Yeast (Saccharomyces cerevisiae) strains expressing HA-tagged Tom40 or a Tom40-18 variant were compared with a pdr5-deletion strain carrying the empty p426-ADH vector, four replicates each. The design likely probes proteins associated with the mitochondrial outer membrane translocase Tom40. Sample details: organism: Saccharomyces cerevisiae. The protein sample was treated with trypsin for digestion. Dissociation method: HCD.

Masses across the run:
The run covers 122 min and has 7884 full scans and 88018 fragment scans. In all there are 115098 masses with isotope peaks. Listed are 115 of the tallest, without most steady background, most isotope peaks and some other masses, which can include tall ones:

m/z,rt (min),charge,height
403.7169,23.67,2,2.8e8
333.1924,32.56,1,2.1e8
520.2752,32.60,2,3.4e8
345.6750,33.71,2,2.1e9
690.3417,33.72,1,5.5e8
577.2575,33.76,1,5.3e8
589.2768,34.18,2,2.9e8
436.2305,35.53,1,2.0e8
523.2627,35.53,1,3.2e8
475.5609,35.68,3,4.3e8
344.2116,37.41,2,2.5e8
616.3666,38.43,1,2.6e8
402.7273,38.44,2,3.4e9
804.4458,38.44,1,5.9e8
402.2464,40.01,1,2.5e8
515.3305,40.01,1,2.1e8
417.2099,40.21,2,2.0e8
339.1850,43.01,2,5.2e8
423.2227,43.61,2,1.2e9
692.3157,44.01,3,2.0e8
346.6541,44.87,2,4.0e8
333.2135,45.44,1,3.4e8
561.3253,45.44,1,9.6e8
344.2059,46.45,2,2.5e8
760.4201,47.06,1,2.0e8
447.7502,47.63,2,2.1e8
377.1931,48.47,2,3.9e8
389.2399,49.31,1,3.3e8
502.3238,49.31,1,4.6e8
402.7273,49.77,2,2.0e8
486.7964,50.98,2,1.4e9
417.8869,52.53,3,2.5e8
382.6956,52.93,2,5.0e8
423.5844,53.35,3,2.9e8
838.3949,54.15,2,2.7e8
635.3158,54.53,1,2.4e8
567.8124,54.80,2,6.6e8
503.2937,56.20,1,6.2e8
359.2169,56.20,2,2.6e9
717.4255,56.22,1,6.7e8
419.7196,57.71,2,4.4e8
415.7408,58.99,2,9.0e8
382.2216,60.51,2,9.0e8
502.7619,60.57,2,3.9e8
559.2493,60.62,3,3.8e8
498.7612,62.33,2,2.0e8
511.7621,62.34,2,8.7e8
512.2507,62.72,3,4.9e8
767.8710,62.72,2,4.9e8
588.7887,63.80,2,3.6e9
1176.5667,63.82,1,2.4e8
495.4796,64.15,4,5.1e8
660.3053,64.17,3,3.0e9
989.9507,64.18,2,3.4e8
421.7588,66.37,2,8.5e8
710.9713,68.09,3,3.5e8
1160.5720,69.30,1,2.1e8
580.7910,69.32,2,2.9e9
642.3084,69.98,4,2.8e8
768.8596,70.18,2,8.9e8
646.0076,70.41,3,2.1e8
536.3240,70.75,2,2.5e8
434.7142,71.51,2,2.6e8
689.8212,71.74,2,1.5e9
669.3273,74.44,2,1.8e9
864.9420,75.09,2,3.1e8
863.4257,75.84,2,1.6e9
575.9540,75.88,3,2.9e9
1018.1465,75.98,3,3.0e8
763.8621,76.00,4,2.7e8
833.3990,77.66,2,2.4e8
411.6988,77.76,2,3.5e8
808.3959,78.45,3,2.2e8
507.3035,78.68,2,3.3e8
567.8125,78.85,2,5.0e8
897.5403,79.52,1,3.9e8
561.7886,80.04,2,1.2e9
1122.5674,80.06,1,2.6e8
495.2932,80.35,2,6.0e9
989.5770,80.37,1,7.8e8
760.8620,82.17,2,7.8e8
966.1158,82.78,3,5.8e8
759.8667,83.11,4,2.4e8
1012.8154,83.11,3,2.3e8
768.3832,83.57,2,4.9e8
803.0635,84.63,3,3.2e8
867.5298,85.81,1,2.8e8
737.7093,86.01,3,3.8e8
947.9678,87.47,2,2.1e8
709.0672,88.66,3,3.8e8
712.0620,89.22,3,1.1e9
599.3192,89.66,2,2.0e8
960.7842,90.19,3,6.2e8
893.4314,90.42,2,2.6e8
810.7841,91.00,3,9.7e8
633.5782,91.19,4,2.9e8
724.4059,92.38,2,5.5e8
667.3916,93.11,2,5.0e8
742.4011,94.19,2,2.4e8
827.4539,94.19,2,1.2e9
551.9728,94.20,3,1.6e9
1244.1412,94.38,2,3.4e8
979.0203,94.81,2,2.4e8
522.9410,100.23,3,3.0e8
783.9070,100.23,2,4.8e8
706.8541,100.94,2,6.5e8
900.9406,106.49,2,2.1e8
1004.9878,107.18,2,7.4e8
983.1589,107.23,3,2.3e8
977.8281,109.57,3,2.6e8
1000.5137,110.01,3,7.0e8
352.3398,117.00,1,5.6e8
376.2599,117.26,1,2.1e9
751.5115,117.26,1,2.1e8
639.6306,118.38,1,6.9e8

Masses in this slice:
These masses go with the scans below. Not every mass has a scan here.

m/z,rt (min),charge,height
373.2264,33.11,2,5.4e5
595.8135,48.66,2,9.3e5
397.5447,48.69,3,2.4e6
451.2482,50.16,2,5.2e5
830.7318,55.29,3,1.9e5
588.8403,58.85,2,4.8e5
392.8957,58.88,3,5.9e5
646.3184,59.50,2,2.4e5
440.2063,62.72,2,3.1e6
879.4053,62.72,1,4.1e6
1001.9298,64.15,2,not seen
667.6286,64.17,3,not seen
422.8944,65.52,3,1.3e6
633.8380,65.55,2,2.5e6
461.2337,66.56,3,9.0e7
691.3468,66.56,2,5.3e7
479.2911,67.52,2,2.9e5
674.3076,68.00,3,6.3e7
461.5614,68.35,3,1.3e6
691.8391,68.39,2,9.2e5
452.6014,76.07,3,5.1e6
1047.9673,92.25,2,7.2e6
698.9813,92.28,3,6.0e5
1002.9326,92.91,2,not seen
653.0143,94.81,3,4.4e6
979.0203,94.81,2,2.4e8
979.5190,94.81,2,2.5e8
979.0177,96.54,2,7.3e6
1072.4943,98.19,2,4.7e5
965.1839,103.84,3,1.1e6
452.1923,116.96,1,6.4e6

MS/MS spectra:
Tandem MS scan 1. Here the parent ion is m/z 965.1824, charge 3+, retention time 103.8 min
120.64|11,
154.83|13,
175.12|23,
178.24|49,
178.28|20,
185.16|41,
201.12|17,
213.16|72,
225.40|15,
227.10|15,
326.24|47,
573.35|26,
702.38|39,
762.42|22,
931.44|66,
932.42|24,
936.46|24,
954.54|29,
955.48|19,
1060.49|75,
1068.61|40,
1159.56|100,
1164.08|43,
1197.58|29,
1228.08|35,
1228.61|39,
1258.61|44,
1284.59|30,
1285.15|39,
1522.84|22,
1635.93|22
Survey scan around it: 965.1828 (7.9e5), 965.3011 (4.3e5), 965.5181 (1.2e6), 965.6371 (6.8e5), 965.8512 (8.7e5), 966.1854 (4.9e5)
Peak assignments:
mz,ion
175.12,y(1)
573.35,y(5)
702.38,y(6)
931.44,y(8)
1060.49,y(9)
1159.56,y(10)
1258.61,y(11)
213.16,b(2)
326.24,b(3)
1068.61,b(9)
1522.84,b(13)
1635.93,b(14)
185.16,a(2)
Interpretation: LVIIENMVRPEEVLVVENDEGEIVR
Match confidence: strong

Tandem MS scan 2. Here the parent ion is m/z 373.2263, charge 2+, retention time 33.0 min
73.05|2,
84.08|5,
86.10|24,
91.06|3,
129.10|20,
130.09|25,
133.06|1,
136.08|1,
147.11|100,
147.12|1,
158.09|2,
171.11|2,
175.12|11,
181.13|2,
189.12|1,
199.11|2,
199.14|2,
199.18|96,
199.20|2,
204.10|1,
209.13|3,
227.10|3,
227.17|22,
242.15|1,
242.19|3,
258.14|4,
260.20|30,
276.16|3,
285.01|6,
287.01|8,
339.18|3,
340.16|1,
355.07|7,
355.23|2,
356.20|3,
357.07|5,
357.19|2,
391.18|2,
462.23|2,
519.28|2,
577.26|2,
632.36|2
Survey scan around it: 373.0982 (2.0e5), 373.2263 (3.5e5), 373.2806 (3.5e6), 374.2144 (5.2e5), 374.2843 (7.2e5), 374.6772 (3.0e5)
Peak assignments: none made
Interpretation: not identified

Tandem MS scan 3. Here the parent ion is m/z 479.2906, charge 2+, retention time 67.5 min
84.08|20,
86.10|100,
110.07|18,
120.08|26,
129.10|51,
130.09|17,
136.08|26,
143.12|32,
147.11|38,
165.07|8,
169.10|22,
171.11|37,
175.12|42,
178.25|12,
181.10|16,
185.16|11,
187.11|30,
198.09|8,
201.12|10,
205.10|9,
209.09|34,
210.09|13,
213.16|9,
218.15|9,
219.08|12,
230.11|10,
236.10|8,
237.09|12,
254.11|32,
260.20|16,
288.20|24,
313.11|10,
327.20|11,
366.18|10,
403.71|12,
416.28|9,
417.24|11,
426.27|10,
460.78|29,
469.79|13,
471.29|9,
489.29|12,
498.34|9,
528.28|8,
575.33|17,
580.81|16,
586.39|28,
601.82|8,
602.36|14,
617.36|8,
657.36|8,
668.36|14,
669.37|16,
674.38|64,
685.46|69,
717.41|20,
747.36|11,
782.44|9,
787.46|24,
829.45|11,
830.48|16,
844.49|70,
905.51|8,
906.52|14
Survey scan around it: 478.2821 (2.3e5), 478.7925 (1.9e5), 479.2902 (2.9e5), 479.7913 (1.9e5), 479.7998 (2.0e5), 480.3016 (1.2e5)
Peak assignments:
mz,ion
147.11,y(1)
260.20,y(2)
617.36,y(5)
674.38,y(6)
787.46,y(7)
844.49,y(8)
171.11,b(2)
129.10,y(1)-18
130.09,y(1)-17
471.29,y(4)-18
657.36,y(6)-17
143.12,a(2)
84.08,imm. K-17
86.10,imm. L/I
Interpretation: LGLGQTQIK
Match confidence: strong

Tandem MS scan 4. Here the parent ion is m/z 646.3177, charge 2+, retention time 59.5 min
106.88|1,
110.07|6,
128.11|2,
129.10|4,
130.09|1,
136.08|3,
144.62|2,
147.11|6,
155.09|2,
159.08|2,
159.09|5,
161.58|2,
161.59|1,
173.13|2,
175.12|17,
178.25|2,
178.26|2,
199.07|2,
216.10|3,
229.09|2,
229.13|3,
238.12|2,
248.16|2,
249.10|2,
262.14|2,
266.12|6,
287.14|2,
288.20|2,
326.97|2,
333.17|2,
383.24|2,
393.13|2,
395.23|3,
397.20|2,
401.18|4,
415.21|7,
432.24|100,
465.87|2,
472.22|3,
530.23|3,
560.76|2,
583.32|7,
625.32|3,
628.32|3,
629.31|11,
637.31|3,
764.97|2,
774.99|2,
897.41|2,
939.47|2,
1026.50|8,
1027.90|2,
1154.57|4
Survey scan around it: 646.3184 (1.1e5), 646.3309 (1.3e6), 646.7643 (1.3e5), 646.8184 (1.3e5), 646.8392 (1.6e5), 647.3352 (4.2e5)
Peak assignments:
mz,ion
147.11,y(1)
248.16,y(2)
395.23,y(3)
625.32,y(5)
1026.50,y(9)
1154.57,y(10)
266.12,b(2)
897.41,b(8)
129.10,y(1)-18
130.09,y(1)-17
249.10,b(2)-17
637.31,p-18^2+
110.07,imm. H
Interpretation: HQSNSITEFTK
Match confidence: very strong

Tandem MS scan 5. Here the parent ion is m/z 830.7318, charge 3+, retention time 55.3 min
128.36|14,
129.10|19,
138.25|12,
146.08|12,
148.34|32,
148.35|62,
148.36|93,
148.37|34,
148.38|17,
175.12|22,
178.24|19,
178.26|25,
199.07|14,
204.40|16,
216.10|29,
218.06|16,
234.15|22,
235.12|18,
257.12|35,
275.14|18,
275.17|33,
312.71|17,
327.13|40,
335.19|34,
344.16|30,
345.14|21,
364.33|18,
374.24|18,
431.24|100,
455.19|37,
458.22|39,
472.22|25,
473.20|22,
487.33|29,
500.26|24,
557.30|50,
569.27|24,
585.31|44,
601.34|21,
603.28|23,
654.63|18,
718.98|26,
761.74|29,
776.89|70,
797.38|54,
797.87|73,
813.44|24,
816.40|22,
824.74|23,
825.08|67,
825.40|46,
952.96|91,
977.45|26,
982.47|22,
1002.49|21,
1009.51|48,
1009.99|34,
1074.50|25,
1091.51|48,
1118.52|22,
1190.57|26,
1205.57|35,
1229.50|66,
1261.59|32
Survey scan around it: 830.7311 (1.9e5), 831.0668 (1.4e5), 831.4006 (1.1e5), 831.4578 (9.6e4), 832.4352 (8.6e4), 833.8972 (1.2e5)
Peak assignments:
mz,ion
234.15,y(2)
335.19,y(3)
1118.52,y(11)
1205.57,y(12)
603.28,y(12)^2+
776.89,y(15)^2+
952.96,y(18)^2+
1009.51,y(19)^2+
345.14,b(3)
473.20,b(4)
129.10,y(1)-18
199.07,b(2)-18
327.13,b(3)-18
455.19,b(4)-18
569.27,b(5)-17
824.74,p-18^3+
825.08,p-17^3+
344.16,internal SQQ
Interpretation: ESQQLSQHPHISHGSAC[+71.0371]ASVTSK
Match confidence: strong

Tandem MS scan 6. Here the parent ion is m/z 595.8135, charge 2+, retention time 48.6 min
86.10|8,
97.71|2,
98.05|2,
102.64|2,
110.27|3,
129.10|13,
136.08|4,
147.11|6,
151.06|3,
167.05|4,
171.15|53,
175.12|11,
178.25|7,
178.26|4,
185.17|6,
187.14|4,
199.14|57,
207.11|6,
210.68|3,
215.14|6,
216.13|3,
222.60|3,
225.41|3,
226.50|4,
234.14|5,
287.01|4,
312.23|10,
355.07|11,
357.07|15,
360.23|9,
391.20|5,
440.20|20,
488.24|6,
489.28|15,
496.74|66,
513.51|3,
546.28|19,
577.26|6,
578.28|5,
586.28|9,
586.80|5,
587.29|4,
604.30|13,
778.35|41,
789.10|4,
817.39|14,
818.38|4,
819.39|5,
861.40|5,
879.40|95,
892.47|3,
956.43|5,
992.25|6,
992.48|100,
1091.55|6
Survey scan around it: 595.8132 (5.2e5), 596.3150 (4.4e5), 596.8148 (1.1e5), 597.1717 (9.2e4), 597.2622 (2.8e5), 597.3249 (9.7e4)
Peak assignments:
mz,ion
175.12,y(1)
360.23,y(3)
489.28,y(4)
604.30,y(5)
778.35,y(6)
879.40,y(7)
440.20,y(7)^2+
992.48,y(8)
496.74,y(8)^2+
1091.55,y(9)
546.28,y(9)^2+
199.14,b(2)
312.23,b(3)
171.15,a(2)
586.80,p-18^2+
587.29,p-17^2+
187.14,internal IT-28
215.14,internal IT
86.10,imm. L/I
Interpretation: VVITC[+71.0371]DEGKR
Match confidence: strong

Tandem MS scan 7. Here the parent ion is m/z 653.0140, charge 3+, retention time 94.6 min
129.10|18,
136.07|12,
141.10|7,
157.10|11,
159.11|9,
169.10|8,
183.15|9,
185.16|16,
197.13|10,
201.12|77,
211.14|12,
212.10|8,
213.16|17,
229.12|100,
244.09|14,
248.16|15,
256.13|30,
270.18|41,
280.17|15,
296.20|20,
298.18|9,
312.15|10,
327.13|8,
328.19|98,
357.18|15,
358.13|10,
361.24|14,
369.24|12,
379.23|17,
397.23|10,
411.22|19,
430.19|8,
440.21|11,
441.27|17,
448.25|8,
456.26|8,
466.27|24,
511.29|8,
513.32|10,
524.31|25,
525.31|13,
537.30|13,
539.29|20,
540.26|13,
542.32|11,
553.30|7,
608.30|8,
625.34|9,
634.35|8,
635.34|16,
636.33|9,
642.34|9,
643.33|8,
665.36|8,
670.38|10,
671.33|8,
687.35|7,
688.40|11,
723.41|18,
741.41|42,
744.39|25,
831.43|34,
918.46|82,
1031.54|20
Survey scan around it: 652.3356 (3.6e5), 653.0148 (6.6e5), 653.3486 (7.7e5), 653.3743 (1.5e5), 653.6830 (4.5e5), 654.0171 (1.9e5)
Peak assignments:
mz,ion
248.16,y(2)
361.24,y(3)
524.31,y(4)
744.39,y(6)
831.43,y(7)
918.46,y(8)
1031.54,y(9)
157.10,b(2)
270.18,b(3)
129.10,a(2)
358.13,internal NDQ
430.19,internal SLND
136.07,imm. Y
Interpretation: GVLVSLNDQISSGYYITK
Match confidence: very strong

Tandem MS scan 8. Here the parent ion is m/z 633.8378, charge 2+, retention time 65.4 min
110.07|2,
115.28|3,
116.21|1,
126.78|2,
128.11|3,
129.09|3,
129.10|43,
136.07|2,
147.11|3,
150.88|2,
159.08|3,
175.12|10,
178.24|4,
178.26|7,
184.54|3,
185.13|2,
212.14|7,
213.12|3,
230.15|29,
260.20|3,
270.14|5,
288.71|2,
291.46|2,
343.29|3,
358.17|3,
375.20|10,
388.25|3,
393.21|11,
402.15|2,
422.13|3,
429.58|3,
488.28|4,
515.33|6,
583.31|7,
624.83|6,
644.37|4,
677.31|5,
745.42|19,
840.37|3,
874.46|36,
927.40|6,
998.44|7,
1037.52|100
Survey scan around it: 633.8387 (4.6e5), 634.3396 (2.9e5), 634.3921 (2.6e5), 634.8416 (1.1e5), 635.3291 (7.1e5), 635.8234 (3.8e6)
Peak assignments:
mz,ion
175.12,y(1)
515.33,y(4)
644.37,y(5)
745.42,y(6)
874.46,y(7)
1037.52,y(8)
583.31,y(9)^2+
230.15,b(2)
393.21,b(3)
212.14,b(2)-18
213.12,b(2)-17
375.20,b(3)-18
624.83,p-18^2+
136.07,imm. Y
Interpretation: TKYETELNLR
Match confidence: very strong

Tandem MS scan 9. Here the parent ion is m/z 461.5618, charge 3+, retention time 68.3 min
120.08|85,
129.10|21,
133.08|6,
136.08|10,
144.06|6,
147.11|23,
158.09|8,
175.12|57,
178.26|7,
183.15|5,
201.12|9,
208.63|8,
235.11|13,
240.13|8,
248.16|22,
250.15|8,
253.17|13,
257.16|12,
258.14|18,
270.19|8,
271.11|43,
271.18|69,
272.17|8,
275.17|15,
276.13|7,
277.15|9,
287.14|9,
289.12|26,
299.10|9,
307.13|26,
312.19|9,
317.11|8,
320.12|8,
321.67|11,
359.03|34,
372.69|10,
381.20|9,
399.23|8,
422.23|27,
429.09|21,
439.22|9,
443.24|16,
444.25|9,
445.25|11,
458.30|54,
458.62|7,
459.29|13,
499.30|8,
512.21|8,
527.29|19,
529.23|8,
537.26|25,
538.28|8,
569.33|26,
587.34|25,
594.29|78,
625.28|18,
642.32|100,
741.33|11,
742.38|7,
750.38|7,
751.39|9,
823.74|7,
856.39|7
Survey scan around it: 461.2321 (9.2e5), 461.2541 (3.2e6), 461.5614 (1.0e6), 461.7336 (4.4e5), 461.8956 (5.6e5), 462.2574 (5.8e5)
Peak assignments:
mz,ion
147.11,y(1)
275.17,y(2)
422.23,y(3)
537.26,y(4)
594.29,y(5)
856.39,y(7)
270.19,b(2)
399.23,b(3)
527.29,b(4)
642.32,b(5)
321.67,b(5)^2+
129.10,y(1)-18
257.16,y(2)-18
258.14,y(2)-17
253.17,b(2)-17
625.28,b(5)-17
499.30,a(4)
320.12,internal DFG
120.08,imm. F
Interpretation: IREQDFGN[Deamidated]FQK
Match confidence: very strong

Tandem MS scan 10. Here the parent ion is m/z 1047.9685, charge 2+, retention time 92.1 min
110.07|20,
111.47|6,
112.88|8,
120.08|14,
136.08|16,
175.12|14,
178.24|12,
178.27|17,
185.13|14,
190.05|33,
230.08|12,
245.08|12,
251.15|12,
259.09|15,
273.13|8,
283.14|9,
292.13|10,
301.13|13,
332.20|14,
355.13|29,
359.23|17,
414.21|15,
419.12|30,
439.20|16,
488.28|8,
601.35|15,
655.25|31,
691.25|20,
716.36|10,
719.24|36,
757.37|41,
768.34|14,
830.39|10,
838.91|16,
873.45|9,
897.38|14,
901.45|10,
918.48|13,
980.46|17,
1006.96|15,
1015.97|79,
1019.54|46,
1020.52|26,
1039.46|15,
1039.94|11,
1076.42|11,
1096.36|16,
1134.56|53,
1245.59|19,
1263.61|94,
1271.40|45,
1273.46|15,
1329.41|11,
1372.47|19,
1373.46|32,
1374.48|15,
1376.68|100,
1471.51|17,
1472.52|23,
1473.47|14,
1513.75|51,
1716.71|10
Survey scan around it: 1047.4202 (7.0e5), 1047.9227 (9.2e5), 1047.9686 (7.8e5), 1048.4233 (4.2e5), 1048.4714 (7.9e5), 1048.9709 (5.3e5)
Peak assignments:
mz,ion
175.12,y(1)
359.23,y(3)
488.28,y(4)
918.48,y(8)
1019.54,y(9)
1134.56,y(10)
1263.61,y(11)
1376.68,y(12)
1513.75,y(13)
757.37,y(13)^2+
838.91,y(14)^2+
190.05,b(1)
419.12,b(3)
719.24,b(5)
901.45,y(8)-17
1245.59,y(11)-18
830.39,y(14)-17^2+
355.13,b(3)-64
655.25,b(5)-64
897.38,b(7)-64
691.25,a(5)
1015.97,p-64^2+
1039.46,p-17^2+
230.08,internal ND
245.08,internal ED
251.15,internal HL
301.13,internal YH
414.21,internal YHL
110.07,imm. H
136.08,imm. Y
Interpretation: [Acetyl]-M[Oxidation]NDYHLEDTTSELEALR
Match confidence: very strong

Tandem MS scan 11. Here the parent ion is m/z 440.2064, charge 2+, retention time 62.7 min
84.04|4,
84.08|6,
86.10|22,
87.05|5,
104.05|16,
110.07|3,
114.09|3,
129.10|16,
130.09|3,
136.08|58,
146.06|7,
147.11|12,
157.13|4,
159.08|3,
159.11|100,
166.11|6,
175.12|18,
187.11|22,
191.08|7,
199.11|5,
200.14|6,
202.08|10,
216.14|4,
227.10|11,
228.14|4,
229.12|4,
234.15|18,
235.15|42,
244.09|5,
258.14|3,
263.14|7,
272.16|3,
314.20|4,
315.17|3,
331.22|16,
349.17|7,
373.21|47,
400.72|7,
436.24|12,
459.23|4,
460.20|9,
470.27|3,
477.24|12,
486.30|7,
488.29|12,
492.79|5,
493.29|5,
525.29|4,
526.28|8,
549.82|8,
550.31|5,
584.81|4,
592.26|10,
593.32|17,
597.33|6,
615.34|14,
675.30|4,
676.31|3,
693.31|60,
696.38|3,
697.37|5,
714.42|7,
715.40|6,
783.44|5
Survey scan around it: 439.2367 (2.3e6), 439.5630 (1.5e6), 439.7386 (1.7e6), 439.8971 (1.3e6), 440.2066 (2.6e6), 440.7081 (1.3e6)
Peak assignments:
mz,ion
147.11,y(1)
234.15,y(2)
349.17,y(3)
477.24,y(4)
592.26,y(5)
693.31,y(6)
187.11,b(2)
129.10,y(1)-18
130.09,y(1)-17
216.14,y(2)-18
459.23,y(4)-18
460.20,y(4)-17
675.30,y(6)-18
159.11,a(2)
84.04,imm. Q-17
84.08,imm. K-17
Interpretation: SVTDQDSK
Match confidence: very strong

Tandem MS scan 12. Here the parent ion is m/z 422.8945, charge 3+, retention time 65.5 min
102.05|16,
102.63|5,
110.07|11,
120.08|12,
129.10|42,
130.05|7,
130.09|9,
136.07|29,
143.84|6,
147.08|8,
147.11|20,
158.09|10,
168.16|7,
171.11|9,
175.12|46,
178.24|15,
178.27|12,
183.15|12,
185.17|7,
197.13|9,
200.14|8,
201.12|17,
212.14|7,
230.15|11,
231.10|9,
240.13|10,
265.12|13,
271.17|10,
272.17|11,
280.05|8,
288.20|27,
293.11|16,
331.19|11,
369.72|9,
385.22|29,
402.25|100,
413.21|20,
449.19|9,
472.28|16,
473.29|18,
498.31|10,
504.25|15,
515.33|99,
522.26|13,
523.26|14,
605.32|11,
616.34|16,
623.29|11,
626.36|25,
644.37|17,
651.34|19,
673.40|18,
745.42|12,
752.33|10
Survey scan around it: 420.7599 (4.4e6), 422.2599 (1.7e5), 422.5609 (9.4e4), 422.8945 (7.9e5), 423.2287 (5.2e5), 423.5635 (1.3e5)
Same neutral mass as scan 8, at another charge and at about the same time. Recurring here: scan 8's b(2), y(1), y(4), y(5) and y(6).
Peak assignments:
mz,ion
175.12,y(1)
288.20,y(2)
402.25,y(3)
515.33,y(4)
644.37,y(5)
745.42,y(6)
230.15,b(2)
522.26,b(4)
623.29,b(5)
752.33,b(6)
158.09,y(1)-17
271.17,y(2)-17
385.22,y(3)-17
626.36,y(5)-18
212.14,b(2)-18
504.25,b(4)-18
293.11,internal YE
102.05,imm. E
136.07,imm. Y
Interpretation: TKYETELNLR
Match confidence: strong

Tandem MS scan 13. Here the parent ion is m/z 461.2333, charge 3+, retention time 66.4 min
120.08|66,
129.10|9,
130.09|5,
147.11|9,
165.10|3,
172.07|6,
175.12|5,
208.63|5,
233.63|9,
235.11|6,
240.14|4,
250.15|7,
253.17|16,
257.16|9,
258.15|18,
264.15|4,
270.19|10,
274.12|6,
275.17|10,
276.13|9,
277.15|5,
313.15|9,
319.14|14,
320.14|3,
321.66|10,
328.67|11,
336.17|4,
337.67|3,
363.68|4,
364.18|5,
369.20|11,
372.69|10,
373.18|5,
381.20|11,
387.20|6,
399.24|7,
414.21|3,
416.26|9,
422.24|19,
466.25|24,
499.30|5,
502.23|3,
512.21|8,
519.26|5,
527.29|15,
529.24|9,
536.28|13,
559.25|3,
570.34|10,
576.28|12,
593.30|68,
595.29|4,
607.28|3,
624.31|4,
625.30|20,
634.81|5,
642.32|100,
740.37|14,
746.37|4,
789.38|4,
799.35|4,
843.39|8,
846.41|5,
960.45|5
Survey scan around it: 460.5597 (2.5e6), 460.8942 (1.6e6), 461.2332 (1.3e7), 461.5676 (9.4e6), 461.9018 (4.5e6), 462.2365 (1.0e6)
Relative to scan 9, this peptide measures about 0.99 Da lighter. The peaks in common include that scan's b(2), b(3), b(4), b(5), b(5)^2+, y(1), y(2) and y(3). Shifted by that mass: scan 9's y(4) to 536.28, y(5) to 593.30.
Peak assignments:
mz,ion
147.11,y(1)
275.17,y(2)
422.24,y(3)
536.28,y(4)
593.30,y(5)
740.37,y(6)
634.81,y(10)^2+
270.19,b(2)
399.24,b(3)
527.29,b(4)
264.15,b(4)^2+
642.32,b(5)
321.66,b(5)^2+
789.38,b(6)
846.41,b(7)
960.45,b(8)
129.10,y(1)-18
130.09,y(1)-17
257.16,y(2)-18
258.15,y(2)-17
519.26,y(4)-17
576.28,y(5)-17
253.17,b(2)-17
624.31,b(5)-18
625.30,b(5)-17
313.15,b(5)-17^2+
499.30,a(4)
172.07,internal GN
276.13,internal FQ
319.14,internal FGN
414.21,internal REQ
529.24,internal REQD
120.08,imm. F
Interpretation: IREQDFGNFQK
Match confidence: very strong

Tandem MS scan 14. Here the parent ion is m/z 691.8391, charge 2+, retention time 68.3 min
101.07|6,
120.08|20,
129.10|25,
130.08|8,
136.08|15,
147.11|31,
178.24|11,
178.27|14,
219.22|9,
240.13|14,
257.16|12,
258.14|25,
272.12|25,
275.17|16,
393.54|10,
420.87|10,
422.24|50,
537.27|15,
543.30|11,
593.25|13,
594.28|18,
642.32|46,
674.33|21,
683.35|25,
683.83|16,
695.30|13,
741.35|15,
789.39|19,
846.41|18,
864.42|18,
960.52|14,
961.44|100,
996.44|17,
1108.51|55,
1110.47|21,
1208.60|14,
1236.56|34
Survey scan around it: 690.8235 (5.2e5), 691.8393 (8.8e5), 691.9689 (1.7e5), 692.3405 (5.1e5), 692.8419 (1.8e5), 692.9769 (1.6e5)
Same neutral mass as scan 9, in a different charge state and at about the same time. The peaks in common include scan 9's b(5), y(1), y(2), y(3), y(4) and y(5).
Peak assignments:
mz,ion
147.11,y(1)
275.17,y(2)
422.24,y(3)
537.27,y(4)
594.28,y(5)
741.35,y(6)
642.32,b(5)
789.39,b(6)
846.41,b(7)
961.44,b(8)
1108.51,b(9)
1236.56,b(10)
129.10,y(1)-18
130.08,y(1)-17
257.16,y(2)-18
258.14,y(2)-17
101.07,imm. Q
120.08,imm. F
Interpretation: IREQDFGN[Deamidated]FQK
Match confidence: very strong

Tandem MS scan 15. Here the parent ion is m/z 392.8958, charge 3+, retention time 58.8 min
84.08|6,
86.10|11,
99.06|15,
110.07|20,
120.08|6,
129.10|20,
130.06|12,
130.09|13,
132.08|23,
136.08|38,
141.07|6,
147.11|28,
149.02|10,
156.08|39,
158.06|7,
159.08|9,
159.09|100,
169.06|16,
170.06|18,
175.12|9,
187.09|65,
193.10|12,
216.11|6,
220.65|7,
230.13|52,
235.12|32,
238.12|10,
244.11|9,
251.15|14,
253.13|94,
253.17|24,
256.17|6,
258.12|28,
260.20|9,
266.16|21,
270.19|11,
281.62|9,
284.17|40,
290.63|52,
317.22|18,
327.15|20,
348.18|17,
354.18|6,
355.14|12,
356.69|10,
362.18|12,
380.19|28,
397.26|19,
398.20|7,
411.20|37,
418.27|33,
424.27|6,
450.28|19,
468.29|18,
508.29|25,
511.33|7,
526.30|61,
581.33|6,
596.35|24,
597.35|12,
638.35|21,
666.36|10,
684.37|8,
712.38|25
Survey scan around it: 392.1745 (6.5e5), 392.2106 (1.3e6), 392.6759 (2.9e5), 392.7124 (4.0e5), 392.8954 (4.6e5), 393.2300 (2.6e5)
Peak assignments:
mz,ion
147.11,y(1)
260.20,y(2)
317.22,y(3)
418.27,y(4)
581.33,y(5)
638.35,y(6)
270.19,b(2)
468.29,b(4)
596.35,b(6)
129.10,y(1)-18
130.09,y(1)-17
253.17,b(2)-17
175.12,b(3)-18^2+
450.28,b(4)-18
84.08,imm. K-17
86.10,imm. L/I
136.08,imm. Y
Interpretation: LRPTAGYTGLK
Match confidence: very strong

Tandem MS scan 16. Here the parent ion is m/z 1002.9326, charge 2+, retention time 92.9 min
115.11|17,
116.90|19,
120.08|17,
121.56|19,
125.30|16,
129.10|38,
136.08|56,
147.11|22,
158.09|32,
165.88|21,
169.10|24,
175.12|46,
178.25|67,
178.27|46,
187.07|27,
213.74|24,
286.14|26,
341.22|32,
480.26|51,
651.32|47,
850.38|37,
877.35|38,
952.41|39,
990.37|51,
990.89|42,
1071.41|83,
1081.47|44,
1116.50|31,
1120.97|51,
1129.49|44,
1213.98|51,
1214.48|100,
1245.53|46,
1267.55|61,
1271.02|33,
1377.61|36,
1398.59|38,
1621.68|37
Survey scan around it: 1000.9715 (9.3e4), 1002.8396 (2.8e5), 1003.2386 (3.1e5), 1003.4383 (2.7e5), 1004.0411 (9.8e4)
Peak assignments:
mz,ion
175.12,y(1)
651.32,y(5)
952.41,y(7)
1081.47,y(8)
1267.55,y(9)
1398.59,y(10)
158.09,y(1)-17
120.08,imm. F
136.08,imm. Y
Interpretation: KDSEFMWEWDQGYQR
Match confidence: strong

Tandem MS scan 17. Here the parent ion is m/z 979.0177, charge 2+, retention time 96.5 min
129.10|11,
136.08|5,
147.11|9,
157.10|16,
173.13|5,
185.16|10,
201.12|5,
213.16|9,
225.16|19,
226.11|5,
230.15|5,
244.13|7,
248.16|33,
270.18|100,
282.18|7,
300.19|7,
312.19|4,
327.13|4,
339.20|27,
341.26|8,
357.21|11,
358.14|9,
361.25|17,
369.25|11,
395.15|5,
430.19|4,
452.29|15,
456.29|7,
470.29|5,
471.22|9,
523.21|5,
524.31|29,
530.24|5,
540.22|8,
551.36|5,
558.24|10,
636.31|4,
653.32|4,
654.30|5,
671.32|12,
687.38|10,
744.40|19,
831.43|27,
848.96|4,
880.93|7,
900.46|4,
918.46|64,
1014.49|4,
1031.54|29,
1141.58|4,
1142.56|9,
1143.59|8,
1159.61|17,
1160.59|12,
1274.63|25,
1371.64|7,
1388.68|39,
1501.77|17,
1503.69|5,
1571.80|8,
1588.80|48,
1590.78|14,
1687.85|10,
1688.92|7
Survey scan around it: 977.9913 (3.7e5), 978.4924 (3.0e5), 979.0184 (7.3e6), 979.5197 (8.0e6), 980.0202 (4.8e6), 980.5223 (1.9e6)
The same neutral mass as scan 7, at another charge, but 2 min later. Recurring here: scan 7's b(3), y(2), y(3), y(4), y(6), y(7), y(8) and y(9).
Peak assignments:
mz,ion
147.11,y(1)
248.16,y(2)
361.25,y(3)
524.31,y(4)
687.38,y(5)
744.40,y(6)
831.43,y(7)
918.46,y(8)
1031.54,y(9)
1159.61,y(10)
1274.63,y(11)
1388.68,y(12)
1501.77,y(13)
1588.80,y(14)
1687.85,y(15)
157.10,b(2)
270.18,b(3)
369.25,b(4)
456.29,b(5)
230.15,y(2)-18
900.46,y(8)-18
1141.58,y(10)-18
1142.56,y(10)-17
1371.64,y(12)-17
551.36,b(6)-18
129.10,a(2)
341.26,a(4)
173.13,internal SL-28
201.12,internal SL
282.18,internal LVS-18
300.19,internal LVS
358.14,internal NDQ
136.08,imm. Y
Interpretation: GVLVSLNDQISSGYYITK
Match confidence: very strong

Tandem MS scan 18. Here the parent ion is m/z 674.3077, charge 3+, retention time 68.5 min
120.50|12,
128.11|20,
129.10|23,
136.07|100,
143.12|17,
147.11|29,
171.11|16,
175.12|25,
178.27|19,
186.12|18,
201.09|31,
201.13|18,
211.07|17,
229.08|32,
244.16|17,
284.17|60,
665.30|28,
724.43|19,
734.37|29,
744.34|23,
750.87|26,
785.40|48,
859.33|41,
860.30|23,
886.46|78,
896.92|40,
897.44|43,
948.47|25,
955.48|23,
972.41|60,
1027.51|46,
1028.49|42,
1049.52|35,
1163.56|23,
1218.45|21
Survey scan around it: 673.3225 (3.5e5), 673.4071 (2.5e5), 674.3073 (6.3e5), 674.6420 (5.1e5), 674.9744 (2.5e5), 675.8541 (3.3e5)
Peak assignments:
mz,ion
147.11,y(1)
284.17,y(2)
785.40,y(6)
886.46,y(7)
1049.52,y(8)
750.87,y(12)^2+
896.92,y(14)^2+
229.08,b(2)
859.33,b(7)
972.41,b(8)
129.10,y(1)-18
211.07,b(2)-18
201.09,a(2)
136.07,imm. Y
Interpretation: [+42.0106]-ADYESHNLYTC[+71.0371]EVVHK
Match confidence: very weak

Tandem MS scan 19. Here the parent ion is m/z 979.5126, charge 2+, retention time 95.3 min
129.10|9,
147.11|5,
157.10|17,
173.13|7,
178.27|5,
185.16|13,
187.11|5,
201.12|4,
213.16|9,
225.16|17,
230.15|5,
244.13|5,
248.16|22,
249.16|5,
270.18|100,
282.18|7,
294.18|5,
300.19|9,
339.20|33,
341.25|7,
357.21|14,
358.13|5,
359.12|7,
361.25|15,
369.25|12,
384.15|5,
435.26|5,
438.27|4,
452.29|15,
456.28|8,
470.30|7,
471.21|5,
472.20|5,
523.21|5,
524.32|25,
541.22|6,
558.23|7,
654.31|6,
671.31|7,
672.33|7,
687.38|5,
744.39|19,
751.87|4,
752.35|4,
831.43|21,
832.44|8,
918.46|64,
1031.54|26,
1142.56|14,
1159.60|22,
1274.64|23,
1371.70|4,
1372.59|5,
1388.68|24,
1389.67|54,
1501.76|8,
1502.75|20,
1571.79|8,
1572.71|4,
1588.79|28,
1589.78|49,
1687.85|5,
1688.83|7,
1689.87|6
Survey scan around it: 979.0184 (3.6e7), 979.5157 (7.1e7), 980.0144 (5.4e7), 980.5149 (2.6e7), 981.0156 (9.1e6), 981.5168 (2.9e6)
Relative to scan 17, the neutral mass is about 0.99 Da heavier. Recurring here: scan 17's y(4), y(5), y(6), y(7), y(8), y(9), y(10) and y(11). Shifted by that mass: that scan's y(12) to 1389.67, y(13) to 1502.75, y(14) to 1589.78, y(15) to 1688.83.
Peak assignments:
mz,ion
147.11,y(1)
248.16,y(2)
361.25,y(3)
524.32,y(4)
687.38,y(5)
744.39,y(6)
831.43,y(7)
918.46,y(8)
1031.54,y(9)
1159.60,y(10)
1274.64,y(11)
1389.67,y(12)
1502.75,y(13)
751.87,y(13)^2+
1589.78,y(14)
1688.83,y(15)
157.10,b(2)
270.18,b(3)
369.25,b(4)
456.28,b(5)
230.15,y(2)-18
1142.56,y(10)-17
1572.71,y(14)-17
438.27,b(5)-18
129.10,a(2)
341.25,a(4)
173.13,internal SL-28
185.16,internal VL-28
187.11,internal VS
201.12,internal SL
213.16,internal VL
282.18,internal LVS-18
300.19,internal LVS
359.12,internal N[Deamidated]DQ
384.15,internal GYY
472.20,internal LN[Deamidated]DQ
Interpretation: GVLVSLN[Deamidated]DQISSGYYITK
Match confidence: strong
Competing matches: GVLVSLNDQISSGYYITK as its M+1 isotope, very weak

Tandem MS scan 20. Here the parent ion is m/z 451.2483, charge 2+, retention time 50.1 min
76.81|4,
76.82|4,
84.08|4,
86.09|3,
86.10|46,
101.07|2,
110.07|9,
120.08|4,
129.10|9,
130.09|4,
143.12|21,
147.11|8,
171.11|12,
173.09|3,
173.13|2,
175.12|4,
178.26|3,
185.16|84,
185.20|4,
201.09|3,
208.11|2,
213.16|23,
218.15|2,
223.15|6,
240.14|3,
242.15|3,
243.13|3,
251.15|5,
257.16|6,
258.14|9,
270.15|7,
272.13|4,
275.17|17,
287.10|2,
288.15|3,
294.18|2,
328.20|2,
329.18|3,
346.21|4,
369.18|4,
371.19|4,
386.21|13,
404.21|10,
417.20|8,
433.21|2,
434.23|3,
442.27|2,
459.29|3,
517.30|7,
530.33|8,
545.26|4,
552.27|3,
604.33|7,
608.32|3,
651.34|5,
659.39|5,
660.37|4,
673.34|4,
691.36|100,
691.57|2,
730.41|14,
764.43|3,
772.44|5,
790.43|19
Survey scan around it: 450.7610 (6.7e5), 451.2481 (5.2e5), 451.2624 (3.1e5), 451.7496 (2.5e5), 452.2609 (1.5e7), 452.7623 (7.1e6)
Peak assignments:
mz,ion
147.11,y(1)
294.18,y(2)
552.27,y(5)
651.34,y(6)
764.43,y(7)
251.15,b(2)
608.32,b(6)
129.10,y(1)-18
130.09,y(1)-17
369.18,b(7)-18^2+
223.15,a(2)
84.08,imm. K-17
86.10,imm. L/I
110.07,imm. H
120.08,imm. F
Interpretation: HLVSNGFK
Match confidence: very strong

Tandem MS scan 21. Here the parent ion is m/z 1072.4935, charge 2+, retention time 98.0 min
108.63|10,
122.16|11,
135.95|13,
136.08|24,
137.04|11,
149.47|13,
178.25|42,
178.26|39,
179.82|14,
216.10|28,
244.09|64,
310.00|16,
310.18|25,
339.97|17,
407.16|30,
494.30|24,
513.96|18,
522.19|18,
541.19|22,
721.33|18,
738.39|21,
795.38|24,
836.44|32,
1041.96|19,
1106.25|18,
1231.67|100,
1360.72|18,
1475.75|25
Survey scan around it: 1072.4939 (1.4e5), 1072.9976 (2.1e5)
Peak assignments:
mz,ion
310.18,y(2)
494.30,y(4)
836.44,y(7)
1231.67,y(11)
1360.72,y(12)
1475.75,y(13)
244.09,b(2)
407.16,b(3)
522.19,b(4)
216.10,a(2)
541.19,internal YDFD
136.08,imm. Y
Interpretation: NEYDFDEPNAINLDLAYK
Match confidence: very strong

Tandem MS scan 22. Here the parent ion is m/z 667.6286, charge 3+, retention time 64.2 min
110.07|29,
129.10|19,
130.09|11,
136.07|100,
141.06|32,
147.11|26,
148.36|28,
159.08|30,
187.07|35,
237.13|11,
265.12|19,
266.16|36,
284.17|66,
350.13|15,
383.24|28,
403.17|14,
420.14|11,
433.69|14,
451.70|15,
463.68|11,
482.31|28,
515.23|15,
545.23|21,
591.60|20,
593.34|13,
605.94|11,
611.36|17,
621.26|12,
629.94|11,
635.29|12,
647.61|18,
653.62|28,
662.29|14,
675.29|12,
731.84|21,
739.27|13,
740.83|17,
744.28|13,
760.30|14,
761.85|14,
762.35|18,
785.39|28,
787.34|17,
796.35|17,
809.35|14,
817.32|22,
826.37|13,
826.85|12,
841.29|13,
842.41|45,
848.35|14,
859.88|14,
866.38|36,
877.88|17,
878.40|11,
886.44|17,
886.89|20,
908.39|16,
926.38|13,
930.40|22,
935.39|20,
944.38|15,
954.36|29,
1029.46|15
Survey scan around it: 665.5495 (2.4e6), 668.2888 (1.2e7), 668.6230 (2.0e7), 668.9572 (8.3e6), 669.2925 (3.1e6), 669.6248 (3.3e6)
Peak assignments: none made
Interpretation: no confident match

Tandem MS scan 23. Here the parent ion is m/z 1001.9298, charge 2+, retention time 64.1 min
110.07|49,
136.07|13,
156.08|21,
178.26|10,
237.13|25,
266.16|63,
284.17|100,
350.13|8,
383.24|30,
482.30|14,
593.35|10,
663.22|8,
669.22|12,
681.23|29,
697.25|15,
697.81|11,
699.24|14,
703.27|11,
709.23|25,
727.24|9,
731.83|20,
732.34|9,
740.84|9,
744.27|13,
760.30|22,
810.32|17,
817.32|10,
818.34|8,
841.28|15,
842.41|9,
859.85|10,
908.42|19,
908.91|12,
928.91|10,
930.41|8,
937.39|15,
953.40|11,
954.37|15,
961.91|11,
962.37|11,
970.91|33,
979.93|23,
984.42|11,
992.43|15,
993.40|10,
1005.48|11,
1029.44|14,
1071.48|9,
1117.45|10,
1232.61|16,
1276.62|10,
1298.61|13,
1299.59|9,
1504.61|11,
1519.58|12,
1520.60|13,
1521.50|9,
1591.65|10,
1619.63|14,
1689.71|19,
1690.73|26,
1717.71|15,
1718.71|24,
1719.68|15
Peak assignments:
mz,ion
284.17,y(2)
383.24,y(3)
482.30,y(4)
1276.62,y(10)
908.91,y(14)^2+
350.13,b(3)
727.24,b(6)
841.28,b(7)
1719.68,b(14)
266.16,y(2)-18
593.35,y(5)-18
709.23,b(6)-18
993.40,p-17^2+
110.07,imm. H
136.07,imm. Y
Interpretation: ADYESHNLYTC[Propionamide]EVVHK, carrying an aluminium ion in place of three protons (+23.958 Da) at an undetermined site
Match confidence: weak

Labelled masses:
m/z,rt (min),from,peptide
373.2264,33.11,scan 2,unassigned
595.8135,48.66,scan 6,VVITC[+71.0371]DEGKR
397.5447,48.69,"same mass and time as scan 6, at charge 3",VVITC[+71.0371]DEGKR
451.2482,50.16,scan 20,HLVSNGFK
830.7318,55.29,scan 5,ESQQLSQHPHISHGSAC[+71.0371]ASVTSK
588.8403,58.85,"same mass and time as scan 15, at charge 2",LRPTAGYTGLK
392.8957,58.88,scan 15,LRPTAGYTGLK
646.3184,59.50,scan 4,HQSNSITEFTK
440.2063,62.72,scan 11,SVTDQDSK
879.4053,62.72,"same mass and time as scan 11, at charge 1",SVTDQDSK
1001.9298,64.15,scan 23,ADYESHNLYTC[Propionamide]EVVHK with an aluminium ion in place of three protons (+23.958 Da); the site is not settled (only a guess)
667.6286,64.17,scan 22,unassigned
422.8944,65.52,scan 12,TKYETELNLR
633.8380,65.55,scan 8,TKYETELNLR
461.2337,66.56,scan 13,IREQDFGNFQK
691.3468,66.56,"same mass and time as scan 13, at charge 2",IREQDFGNFQK
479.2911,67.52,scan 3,LGLGQTQIK
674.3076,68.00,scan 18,[+42.0106]-ADYESHNLYTC[+71.0371]EVVHK (only a guess)
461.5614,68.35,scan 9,IREQDFGN[Deamidated]FQK
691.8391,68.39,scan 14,IREQDFGN[Deamidated]FQK
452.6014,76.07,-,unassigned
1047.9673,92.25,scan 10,[Acetyl]-M[Oxidation]NDYHLEDTTSELEALR
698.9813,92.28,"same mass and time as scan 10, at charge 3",[Acetyl]-M[Oxidation]NDYHLEDTTSELEALR
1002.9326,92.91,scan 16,KDSEFMWEWDQGYQR
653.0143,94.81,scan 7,GVLVSLNDQISSGYYITK
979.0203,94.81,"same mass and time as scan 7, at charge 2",GVLVSLNDQISSGYYITK
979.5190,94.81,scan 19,GVLVSLN[Deamidated]DQISSGYYITK
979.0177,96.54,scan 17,GVLVSLNDQISSGYYITK
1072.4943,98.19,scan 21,NEYDFDEPNAINLDLAYK
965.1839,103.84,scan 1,LVIIENMVRPEEVLVVENDEGEIVR
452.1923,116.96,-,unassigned